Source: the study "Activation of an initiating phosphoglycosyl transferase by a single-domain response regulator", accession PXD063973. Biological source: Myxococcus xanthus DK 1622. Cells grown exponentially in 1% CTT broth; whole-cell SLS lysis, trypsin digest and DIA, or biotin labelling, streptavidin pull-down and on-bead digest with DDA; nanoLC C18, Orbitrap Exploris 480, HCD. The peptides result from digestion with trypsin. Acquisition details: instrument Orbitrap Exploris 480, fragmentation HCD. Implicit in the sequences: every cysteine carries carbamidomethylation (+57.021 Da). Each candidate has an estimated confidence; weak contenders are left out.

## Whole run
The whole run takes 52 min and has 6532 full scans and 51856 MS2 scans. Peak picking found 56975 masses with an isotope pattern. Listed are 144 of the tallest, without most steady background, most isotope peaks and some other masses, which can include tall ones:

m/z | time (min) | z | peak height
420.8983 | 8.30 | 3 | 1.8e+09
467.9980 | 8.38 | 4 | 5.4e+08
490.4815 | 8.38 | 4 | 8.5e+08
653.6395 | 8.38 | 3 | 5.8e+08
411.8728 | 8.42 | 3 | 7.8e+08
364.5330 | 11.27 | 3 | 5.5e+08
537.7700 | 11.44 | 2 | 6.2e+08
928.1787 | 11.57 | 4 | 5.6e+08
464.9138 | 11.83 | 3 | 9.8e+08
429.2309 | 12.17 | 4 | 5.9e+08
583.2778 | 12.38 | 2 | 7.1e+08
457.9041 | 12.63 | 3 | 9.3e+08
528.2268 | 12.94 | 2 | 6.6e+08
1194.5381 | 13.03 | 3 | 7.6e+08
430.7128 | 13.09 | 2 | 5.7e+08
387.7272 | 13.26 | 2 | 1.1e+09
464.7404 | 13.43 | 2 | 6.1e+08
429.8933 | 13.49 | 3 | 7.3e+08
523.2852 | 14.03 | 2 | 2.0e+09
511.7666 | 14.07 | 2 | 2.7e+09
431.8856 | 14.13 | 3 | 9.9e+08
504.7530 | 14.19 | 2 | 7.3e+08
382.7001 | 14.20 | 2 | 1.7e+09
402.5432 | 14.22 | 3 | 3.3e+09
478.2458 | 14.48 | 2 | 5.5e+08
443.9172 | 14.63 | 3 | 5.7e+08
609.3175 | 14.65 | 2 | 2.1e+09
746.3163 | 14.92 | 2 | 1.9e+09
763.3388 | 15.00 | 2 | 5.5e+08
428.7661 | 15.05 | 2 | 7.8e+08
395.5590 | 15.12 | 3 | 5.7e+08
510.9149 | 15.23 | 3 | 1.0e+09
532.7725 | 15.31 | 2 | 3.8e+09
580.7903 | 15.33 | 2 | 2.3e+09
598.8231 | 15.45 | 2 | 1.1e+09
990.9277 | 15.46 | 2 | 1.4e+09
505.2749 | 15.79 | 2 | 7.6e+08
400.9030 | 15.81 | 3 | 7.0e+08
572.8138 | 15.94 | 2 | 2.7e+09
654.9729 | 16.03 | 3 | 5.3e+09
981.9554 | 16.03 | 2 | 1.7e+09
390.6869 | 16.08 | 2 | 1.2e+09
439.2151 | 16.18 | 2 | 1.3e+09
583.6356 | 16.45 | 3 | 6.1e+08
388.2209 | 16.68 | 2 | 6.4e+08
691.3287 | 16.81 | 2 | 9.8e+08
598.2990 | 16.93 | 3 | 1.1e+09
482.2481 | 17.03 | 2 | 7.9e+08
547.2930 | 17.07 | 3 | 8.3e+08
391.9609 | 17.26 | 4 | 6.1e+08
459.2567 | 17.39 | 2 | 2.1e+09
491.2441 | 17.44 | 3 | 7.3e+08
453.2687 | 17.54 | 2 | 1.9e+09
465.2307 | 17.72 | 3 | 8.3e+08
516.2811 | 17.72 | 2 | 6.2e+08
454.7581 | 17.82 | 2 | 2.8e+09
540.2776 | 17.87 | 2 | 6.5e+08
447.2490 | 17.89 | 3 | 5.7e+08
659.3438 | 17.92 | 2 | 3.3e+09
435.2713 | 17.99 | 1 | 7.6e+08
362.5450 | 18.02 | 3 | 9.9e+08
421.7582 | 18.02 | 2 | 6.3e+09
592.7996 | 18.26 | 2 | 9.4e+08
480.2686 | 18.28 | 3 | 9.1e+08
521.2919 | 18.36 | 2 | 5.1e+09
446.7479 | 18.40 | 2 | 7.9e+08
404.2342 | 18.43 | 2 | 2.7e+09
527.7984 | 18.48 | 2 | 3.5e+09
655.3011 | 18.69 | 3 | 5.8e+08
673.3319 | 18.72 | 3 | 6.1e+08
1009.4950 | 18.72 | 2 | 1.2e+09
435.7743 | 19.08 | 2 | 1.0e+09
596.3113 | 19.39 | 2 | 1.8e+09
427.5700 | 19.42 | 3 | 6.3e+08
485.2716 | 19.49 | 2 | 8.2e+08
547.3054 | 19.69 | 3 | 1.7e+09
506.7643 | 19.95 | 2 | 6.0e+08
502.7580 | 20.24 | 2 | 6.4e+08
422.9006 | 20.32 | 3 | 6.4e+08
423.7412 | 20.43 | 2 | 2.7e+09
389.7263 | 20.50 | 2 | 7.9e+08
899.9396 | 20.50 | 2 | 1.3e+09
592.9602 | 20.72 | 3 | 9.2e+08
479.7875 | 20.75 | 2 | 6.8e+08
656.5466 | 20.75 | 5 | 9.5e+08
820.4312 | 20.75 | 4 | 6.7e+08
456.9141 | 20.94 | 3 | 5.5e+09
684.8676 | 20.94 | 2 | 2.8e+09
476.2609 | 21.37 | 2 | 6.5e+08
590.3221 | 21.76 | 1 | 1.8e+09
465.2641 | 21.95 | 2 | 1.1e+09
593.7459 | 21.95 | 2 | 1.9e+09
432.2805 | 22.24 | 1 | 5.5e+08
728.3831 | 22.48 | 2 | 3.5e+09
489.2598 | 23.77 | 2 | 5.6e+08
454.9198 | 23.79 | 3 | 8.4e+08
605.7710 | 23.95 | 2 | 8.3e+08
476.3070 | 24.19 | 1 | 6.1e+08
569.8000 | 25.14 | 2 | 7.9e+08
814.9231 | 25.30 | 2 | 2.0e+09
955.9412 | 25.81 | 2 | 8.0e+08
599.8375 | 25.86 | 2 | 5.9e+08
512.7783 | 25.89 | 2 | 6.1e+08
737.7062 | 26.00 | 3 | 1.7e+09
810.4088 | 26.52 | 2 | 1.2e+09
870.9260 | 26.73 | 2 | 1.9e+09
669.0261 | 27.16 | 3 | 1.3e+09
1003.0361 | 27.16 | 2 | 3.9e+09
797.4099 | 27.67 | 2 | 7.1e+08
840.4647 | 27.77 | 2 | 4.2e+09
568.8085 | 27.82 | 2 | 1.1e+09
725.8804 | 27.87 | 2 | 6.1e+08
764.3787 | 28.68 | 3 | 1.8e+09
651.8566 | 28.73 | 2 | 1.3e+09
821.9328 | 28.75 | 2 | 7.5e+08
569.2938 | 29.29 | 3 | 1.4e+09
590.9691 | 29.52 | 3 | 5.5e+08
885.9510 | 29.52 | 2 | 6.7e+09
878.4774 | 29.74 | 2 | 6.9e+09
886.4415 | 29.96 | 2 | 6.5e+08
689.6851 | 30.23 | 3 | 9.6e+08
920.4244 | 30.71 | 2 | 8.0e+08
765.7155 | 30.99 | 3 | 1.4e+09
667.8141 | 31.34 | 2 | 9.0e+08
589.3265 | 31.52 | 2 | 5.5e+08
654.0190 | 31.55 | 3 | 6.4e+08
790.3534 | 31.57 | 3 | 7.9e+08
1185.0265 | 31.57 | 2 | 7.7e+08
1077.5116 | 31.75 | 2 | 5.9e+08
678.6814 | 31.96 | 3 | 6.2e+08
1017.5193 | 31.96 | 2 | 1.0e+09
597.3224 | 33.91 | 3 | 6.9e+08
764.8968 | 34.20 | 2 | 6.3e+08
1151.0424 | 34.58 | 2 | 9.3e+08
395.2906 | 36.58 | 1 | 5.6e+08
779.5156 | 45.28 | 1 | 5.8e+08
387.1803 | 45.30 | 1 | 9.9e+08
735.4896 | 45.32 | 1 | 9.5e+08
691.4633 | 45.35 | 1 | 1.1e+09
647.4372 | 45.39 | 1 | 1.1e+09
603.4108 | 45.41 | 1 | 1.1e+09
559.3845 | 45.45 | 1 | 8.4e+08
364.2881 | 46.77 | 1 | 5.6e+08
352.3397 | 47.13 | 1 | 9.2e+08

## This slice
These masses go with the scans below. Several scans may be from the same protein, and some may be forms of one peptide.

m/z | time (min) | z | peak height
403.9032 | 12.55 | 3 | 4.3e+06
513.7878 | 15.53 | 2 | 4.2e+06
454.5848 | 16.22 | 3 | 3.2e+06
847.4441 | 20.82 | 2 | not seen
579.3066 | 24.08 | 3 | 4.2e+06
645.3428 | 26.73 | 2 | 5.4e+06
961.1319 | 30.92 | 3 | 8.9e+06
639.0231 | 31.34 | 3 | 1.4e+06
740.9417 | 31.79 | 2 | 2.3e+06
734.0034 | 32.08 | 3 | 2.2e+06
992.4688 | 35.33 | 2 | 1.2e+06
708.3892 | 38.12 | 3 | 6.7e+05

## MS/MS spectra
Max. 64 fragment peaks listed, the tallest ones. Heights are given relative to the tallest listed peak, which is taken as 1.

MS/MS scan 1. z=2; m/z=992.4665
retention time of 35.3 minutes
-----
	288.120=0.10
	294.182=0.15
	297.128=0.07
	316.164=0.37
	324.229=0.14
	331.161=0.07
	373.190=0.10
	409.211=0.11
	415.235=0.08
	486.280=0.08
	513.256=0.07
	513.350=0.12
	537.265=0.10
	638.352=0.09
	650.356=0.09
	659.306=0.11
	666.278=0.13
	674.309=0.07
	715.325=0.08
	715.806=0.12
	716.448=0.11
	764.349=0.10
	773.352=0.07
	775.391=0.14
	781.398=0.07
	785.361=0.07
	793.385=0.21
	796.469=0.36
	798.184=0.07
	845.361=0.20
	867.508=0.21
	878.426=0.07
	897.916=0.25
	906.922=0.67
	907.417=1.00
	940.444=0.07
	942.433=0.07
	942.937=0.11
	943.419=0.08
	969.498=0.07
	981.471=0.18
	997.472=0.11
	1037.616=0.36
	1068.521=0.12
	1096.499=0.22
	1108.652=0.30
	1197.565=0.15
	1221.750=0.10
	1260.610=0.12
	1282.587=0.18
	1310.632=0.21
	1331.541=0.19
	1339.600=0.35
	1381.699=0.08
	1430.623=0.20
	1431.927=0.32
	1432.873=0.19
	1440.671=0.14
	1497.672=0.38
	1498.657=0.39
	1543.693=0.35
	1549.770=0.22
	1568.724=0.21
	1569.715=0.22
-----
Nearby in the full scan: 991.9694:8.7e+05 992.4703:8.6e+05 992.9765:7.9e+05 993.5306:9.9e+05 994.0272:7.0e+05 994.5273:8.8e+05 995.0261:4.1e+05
What each peak is: y2 294.182 | y3 409.211 | y4 537.265 | y5 650.356 | y6 781.398 | y8 981.471 | y9 1096.499 | y10 1282.587 | y11 1339.600 | y12 1440.671 | y13 1497.672 | y14 1568.724 | y16++ 906.922 | y17++ 942.433 | b4 415.235 | b5 486.280 | y16-H2O++ 897.916 | int(MIQ) 373.190 | y16++ 13C 907.417 | y17++ 13C 942.937 | y14 13C 1569.715
Plausible peptides:
1. VAPFAGTGWDAEMIQDFK picked at isotope +1 (confidence 99%)

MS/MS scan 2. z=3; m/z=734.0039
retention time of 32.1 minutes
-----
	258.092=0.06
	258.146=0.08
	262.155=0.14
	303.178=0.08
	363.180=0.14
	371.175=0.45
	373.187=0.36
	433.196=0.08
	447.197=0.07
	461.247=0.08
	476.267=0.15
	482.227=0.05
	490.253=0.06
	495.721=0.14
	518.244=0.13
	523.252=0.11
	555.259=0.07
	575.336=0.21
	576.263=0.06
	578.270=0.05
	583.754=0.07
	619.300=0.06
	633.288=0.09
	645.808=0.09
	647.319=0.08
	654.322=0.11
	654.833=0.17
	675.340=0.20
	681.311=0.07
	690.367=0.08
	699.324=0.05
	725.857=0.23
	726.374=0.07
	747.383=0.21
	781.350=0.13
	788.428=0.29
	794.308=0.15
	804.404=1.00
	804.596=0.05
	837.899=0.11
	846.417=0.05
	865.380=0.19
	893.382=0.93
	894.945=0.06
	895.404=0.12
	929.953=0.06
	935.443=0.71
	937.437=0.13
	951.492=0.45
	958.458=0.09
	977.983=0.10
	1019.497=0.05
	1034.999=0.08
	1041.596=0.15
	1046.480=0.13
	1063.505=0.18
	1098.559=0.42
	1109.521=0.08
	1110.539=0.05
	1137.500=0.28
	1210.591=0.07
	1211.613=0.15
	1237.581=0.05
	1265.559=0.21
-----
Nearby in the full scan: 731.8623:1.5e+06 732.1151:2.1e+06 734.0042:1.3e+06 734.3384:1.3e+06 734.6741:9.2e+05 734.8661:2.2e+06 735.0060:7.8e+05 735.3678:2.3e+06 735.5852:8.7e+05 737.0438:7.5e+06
What each peak is: y3 363.180 | y4 476.267 | y5 575.336 | y6 690.367 | y7 747.383 | y8 804.404 | y9 935.443 | y10 1063.505 | y11 1210.591 | y12++ 654.322 | y15++ 846.417 | y18++ 1034.999 | b6 794.308 | b7 893.382 | b7++ 447.197 | b8++ 495.721 | b9 1137.500 | b10 1265.559 | b10++ 633.288 | y10-NH3 1046.480 | y10-H2O++ 523.252 | y12-NH3++ 645.808 | y15-NH3++ 837.899 | y16-H2O++ 894.945 | y16-NH3++ 895.404 | int(PFQ) 373.187
Plausible peptides:
1. MDFDREVPFQMGGDVIGMR (confidence 99%)
Apparently also in the isolation window: CPLFYLVDSAGAR/2 at m/z 734.87, with b2 258.092 | y3 303.178 | b3 371.175 | y5 461.247 | b4 518.244 | y7 675.340 | b5 681.311 | y8 788.428 | y9 951.492 | y10 1098.559

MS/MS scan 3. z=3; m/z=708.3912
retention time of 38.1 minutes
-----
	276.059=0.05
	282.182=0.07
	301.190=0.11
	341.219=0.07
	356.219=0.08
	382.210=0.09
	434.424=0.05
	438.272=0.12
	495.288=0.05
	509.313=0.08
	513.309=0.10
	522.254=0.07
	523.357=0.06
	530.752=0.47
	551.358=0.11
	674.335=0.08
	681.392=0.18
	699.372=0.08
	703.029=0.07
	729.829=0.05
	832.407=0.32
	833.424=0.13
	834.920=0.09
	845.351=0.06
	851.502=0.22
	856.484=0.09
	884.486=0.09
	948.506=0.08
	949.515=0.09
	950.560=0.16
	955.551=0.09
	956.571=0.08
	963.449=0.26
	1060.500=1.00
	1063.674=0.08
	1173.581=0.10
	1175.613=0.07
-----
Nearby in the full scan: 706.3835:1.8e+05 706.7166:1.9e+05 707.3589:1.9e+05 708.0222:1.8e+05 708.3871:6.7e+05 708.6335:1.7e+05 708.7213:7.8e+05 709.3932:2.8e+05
What each peak is: y6 674.335 | y8 832.407 | y9 963.449 | y10 1060.500 | y10++ 530.752 | y11 1173.581 | b6 513.309 | b8 681.392 | b10 851.502 | b11 950.560 | b5-H2O 382.210 | b6-H2O 495.288 | int(ALP) 282.182 | int(GVAL) 341.219 | int(PAIGV) 438.272 | int(PAIGVL) 551.358
Plausible peptides:
1. TAGVALPAIGVLPMGTGNAWAR (confidence 90%)

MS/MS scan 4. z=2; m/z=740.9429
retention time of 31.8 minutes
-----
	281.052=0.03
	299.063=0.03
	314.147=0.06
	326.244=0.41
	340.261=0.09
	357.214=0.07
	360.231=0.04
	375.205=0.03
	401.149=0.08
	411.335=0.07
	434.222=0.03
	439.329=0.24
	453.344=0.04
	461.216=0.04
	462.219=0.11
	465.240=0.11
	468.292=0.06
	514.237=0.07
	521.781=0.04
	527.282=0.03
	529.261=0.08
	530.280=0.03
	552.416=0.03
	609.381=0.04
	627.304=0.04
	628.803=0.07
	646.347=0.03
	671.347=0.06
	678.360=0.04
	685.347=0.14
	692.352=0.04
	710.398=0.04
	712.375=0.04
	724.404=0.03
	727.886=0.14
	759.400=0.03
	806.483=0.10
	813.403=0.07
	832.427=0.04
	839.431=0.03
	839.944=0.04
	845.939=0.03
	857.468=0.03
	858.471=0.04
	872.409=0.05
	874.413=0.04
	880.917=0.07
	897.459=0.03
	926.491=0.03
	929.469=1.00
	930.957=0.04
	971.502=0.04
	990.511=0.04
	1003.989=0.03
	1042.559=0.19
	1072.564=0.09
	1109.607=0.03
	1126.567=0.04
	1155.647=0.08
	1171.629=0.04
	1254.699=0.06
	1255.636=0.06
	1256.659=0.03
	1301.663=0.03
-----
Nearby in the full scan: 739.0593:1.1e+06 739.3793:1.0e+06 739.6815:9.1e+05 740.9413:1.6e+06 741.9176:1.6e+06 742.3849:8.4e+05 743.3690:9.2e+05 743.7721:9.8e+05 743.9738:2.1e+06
What each peak is: y6 646.347 | y8 832.427 | y9 929.469 | y9++ 465.240 | y10 1042.559 | y10++ 521.781 | y11 1155.647 | y12 1254.699 | b3 326.244 | b4 439.329 | b5 552.416 | a4 411.335
Plausible peptides:
1. LIVLLPGEAETVAR (confidence 90%)

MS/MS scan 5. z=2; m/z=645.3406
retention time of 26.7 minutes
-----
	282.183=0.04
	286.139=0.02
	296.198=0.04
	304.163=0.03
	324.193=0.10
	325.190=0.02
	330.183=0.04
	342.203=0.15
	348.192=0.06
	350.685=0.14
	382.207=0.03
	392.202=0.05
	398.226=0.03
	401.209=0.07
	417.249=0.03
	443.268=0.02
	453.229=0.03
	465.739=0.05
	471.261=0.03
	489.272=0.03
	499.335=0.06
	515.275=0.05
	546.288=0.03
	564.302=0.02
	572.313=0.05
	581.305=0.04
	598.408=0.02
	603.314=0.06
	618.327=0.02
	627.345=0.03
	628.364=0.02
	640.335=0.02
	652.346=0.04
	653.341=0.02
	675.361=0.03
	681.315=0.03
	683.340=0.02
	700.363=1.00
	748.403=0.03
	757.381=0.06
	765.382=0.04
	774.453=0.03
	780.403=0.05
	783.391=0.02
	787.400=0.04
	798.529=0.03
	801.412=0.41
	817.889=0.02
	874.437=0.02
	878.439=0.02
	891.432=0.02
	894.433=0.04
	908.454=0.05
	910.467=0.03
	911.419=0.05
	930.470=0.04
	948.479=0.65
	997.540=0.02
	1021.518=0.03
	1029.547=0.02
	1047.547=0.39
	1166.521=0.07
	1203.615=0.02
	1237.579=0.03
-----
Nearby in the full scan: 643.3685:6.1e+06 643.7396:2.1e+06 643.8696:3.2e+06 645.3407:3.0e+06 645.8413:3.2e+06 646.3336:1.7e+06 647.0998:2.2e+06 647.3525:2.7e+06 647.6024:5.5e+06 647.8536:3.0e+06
What each peak is: y2 304.163 | y3 417.249 | y4 546.288 | y5 603.314 | y6 700.363 | y6++ 350.685 | y7 801.412 | y7++ 401.209 | y8 948.479 | y9 1047.547 | b3 342.203 | b4 489.272 | y6-NH3 683.340 | y7-H2O++ 392.202 | y8-H2O 930.470 | y8-H2O++ 465.739 | y9-H2O 1029.547 | y9-H2O++ 515.275 | b3-H2O 324.193 | b4-H2O 471.261 | b5-H2O 572.313 | int(VFT-H2O) 330.183 | int(VFT) 348.192
Plausible peptides:
1. EIVFTPGELER (confidence 99%)

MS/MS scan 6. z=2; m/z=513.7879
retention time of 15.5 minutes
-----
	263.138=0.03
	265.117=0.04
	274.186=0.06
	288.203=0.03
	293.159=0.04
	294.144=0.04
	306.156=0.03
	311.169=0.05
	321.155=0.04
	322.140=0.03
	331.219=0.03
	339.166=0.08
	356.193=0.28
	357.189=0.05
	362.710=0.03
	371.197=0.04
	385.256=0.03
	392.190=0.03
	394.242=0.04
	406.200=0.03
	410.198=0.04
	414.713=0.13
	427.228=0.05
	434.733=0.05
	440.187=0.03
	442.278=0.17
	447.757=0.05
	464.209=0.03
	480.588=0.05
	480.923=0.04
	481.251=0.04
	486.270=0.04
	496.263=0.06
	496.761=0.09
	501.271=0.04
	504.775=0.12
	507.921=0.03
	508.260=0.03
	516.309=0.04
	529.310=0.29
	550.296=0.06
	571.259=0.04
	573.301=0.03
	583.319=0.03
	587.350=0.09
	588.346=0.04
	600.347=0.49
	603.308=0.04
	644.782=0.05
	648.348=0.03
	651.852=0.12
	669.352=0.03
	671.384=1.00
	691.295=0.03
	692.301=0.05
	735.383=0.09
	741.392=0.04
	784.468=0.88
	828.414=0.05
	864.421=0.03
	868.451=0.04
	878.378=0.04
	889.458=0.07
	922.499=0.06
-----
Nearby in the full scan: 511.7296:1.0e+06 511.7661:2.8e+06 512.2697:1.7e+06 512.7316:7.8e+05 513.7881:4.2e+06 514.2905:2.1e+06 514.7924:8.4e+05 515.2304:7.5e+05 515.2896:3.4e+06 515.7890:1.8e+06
What each peak is: y2 288.203 | y3 385.256 | y4 442.278 | y5 529.310 | y6 600.347 | y7 671.384 | y8 784.468 | b3 356.193 | b4 427.228 | y6-NH3 583.319 | y9-H2O++ 447.757 | b3-NH3 339.166
Plausible peptides:
1. NQLAASGPLR (confidence 99%)

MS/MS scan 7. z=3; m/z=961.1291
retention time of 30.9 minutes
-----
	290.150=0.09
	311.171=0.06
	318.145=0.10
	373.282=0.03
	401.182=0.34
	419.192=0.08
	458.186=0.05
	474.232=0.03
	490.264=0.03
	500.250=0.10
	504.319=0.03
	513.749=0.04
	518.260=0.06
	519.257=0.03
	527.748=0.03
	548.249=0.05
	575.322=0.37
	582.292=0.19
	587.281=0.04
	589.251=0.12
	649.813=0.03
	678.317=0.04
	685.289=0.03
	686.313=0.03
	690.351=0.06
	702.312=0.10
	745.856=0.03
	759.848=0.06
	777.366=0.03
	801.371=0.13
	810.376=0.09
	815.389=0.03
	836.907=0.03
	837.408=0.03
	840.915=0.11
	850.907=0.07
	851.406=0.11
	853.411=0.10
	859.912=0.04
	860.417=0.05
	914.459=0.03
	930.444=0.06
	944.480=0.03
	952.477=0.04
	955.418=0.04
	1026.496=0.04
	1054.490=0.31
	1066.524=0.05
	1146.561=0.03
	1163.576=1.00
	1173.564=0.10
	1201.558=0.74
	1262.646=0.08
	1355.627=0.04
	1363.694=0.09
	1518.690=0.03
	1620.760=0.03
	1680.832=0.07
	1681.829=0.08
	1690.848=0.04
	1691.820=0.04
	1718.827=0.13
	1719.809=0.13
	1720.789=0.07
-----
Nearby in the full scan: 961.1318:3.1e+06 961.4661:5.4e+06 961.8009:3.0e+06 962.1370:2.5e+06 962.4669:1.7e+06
What each peak is: -
Plausible peptides: no reliable match

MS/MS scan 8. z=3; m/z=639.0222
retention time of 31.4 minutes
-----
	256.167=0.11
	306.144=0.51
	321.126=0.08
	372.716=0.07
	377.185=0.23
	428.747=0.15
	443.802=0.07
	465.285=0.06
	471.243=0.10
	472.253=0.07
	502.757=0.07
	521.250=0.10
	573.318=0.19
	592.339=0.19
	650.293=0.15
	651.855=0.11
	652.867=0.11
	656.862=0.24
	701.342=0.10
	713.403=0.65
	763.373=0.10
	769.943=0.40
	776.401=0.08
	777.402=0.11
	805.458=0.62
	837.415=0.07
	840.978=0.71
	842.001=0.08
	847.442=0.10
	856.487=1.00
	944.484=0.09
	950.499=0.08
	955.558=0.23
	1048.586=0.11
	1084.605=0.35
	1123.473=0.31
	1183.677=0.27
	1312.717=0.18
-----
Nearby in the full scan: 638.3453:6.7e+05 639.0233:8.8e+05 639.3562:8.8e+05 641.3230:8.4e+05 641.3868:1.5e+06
What each peak is: y7 856.487 | y7++ 428.747 | y8 955.558 | y9 1084.605 | y10 1183.677 | y10++ 592.339 | y11 1312.717 | y11++ 656.862 | y12++ 713.403 | y13++ 769.943 | y14++ 805.458 | y15++ 840.978 | b3 306.144 | b4 377.185 | b5-H2O 472.253 | int(AAI) 256.167 | int(LEVE) 471.243
Plausible peptides:
1. AYAAILEVEVPKDVLER (confidence 99%)

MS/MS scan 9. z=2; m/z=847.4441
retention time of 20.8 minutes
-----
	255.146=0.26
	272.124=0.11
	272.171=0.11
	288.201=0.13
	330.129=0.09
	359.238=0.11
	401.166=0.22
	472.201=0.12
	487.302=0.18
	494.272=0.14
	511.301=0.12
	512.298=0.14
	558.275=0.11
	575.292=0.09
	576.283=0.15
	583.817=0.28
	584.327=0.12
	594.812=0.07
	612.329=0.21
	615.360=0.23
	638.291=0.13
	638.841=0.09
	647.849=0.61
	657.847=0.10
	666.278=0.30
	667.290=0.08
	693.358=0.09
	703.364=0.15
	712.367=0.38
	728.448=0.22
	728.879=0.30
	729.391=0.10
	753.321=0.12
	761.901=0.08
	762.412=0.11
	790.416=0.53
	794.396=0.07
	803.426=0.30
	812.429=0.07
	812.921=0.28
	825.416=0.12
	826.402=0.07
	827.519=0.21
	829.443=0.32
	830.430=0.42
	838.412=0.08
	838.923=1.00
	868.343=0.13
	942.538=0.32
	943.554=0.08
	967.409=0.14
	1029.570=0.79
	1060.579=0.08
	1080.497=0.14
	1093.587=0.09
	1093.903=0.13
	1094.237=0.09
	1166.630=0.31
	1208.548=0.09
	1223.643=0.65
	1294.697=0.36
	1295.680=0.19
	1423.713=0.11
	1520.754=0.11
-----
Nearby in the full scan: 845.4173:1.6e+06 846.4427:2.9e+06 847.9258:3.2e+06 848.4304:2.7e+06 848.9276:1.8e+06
What each peak is: -
Plausible peptides: no reliable match

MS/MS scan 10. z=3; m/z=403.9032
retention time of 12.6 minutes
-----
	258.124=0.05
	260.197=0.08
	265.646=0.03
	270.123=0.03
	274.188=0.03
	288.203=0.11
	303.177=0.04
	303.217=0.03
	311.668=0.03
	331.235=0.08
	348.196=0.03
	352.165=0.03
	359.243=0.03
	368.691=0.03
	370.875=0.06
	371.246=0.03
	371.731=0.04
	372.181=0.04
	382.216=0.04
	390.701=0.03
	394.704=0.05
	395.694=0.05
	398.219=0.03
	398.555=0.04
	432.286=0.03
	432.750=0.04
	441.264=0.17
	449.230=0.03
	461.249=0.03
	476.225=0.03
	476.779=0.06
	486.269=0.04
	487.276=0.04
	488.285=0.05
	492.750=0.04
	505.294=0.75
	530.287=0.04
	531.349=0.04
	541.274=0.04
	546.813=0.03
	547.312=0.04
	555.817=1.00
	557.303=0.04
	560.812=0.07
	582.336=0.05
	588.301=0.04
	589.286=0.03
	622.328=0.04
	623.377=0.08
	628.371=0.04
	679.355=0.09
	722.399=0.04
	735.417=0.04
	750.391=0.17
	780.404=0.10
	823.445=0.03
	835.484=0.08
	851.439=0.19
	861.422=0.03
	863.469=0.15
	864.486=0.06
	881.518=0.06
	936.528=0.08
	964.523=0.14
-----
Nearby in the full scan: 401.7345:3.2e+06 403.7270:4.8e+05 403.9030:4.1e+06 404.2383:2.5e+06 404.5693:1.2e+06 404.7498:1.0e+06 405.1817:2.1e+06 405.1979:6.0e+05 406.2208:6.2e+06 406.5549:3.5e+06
What each peak is: y2 260.197 | y3 331.235 | y6 628.371 | y8 881.518 | y8++ 441.264 | y9++ 476.779 | y10++ 505.294 | y11++ 555.817 | b6 582.336 | y8-NH3 864.486 | y8-NH3++ 432.750 | y11-H2O++ 546.813 | int(PRPAEA) 622.328 | y11-H2O++ 13C 547.312
Plausible peptides:
1. VTGAPRPAEALK (confidence 99%)

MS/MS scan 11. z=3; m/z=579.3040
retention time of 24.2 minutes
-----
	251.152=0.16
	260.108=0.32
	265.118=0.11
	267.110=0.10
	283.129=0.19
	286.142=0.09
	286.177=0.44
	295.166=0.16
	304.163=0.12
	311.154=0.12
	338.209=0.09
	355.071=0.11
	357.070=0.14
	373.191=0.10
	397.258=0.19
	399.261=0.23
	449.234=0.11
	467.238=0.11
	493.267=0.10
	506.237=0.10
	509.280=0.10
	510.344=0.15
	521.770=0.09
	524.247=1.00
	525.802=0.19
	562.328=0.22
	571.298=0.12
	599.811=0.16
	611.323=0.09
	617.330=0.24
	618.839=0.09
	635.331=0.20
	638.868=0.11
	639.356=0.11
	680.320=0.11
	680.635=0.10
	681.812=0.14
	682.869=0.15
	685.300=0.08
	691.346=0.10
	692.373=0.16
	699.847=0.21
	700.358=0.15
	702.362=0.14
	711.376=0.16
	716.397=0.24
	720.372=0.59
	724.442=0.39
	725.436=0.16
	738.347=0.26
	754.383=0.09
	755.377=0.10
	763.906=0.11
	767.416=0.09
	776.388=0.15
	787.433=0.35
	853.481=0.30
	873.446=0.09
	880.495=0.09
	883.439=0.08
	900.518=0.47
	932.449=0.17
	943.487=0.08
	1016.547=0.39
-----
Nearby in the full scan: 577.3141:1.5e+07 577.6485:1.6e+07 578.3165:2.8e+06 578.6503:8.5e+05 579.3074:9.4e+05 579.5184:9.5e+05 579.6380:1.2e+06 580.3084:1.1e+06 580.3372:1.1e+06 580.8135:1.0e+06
What each peak is: y3 397.258 | y4 510.344 | y6 724.442 | y7 853.481 | y8 1016.547 | b2 267.110 | b5 524.247 | b6++ 311.154 | b7 720.372 | b8 883.439 | b5-H2O 506.237 | b7-H2O 702.362 | a7 692.373
Plausible peptides:
1. HELSGPVYEDVIHLK (confidence 99%)

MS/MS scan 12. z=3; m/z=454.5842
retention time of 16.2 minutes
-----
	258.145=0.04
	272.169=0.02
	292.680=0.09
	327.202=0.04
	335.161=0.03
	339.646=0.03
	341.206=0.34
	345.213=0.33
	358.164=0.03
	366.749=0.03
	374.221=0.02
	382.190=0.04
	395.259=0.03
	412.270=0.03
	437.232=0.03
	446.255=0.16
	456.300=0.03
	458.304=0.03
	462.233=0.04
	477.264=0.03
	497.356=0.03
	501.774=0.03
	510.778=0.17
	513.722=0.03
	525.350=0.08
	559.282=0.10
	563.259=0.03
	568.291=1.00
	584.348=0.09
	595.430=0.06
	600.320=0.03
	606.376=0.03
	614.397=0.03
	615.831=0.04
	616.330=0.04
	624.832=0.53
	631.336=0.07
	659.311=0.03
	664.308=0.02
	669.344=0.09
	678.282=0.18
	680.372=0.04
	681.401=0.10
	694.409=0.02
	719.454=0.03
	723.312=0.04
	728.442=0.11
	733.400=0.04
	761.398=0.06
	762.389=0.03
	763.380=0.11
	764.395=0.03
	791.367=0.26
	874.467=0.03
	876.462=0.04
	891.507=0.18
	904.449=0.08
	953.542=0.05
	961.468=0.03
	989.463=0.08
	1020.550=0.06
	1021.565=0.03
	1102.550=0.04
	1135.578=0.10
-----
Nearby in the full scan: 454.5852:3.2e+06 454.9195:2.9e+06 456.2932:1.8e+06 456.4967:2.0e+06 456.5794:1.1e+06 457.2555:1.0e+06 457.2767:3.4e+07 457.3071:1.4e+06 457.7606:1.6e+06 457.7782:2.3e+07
What each peak is: y3 345.213 | y4 458.304 | y5 614.397 | y6 728.442 | y7 891.507 | y7++ 446.255 | y8 1020.550 | y8++ 510.778 | y9 1135.578 | y9++ 568.291 | y10++ 624.832 | b7 904.449 | y3-H2O 327.202 | y7-NH3 874.467 | y8-H2O++ 501.774 | y9-H2O++ 559.282 | y10-H2O++ 615.831 | a7 876.462 | int(IDE) 358.164 | int(EYNR) 563.259 | y10-H2O++ 13C 616.330
Plausible peptides:
1. IIDEYNRIPTK (confidence 99%)

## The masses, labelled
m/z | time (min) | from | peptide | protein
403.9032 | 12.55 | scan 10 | VTGAPRPAEALK | DAGKc domain-containing protein (Q1CWB7)
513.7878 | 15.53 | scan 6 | NQLAASGPLR | DAGKc domain-containing protein (Q1CWB7)
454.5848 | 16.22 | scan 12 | IIDEYNRIPTK | ATPase, AAA family (Q1DFI4)
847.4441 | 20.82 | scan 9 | not assigned | -
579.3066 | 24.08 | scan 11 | HELSGPVYEDVIHLK | ATPase, AAA family (Q1DFI4)
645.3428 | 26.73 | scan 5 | EIVFTPGELER | ATPase, AAA family (Q1DFI4)
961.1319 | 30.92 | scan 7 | not assigned | -
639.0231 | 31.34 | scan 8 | AYAAILEVEVPKDVLER | ATPase, AAA family (Q1DFI4)
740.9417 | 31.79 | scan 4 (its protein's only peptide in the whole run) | LIVLLPGEAETVAR | Shikimate kinase (Q1DA83) (rests on one peptide)
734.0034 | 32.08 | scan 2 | MDFDREVPFQMGGDVIGMR | DAGKc domain-containing protein (Q1CWB7)
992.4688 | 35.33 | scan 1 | VAPFAGTGWDAEMIQDFK picked at isotope +1 | DAGKc domain-containing protein (Q1CWB7)
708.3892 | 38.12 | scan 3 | TAGVALPAIGVLPMGTGNAWAR | DAGKc domain-containing protein (Q1CWB7)

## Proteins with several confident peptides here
- Scans 1, 2, 3, 6 and 10: 5 peptides of DAGKc domain-containing protein (MXAN_7193, Q1CWB7). These scans cover residues 82-115, 139-166 and 298-316 of its 342 residues.
- Scans 5, 8, 11 and 12: 4 peptides of ATPase, AAA family (MXAN_0309, Q1DFI4). These scans cover residues 173-183, 268-295 and 476-490 of its 511 residues.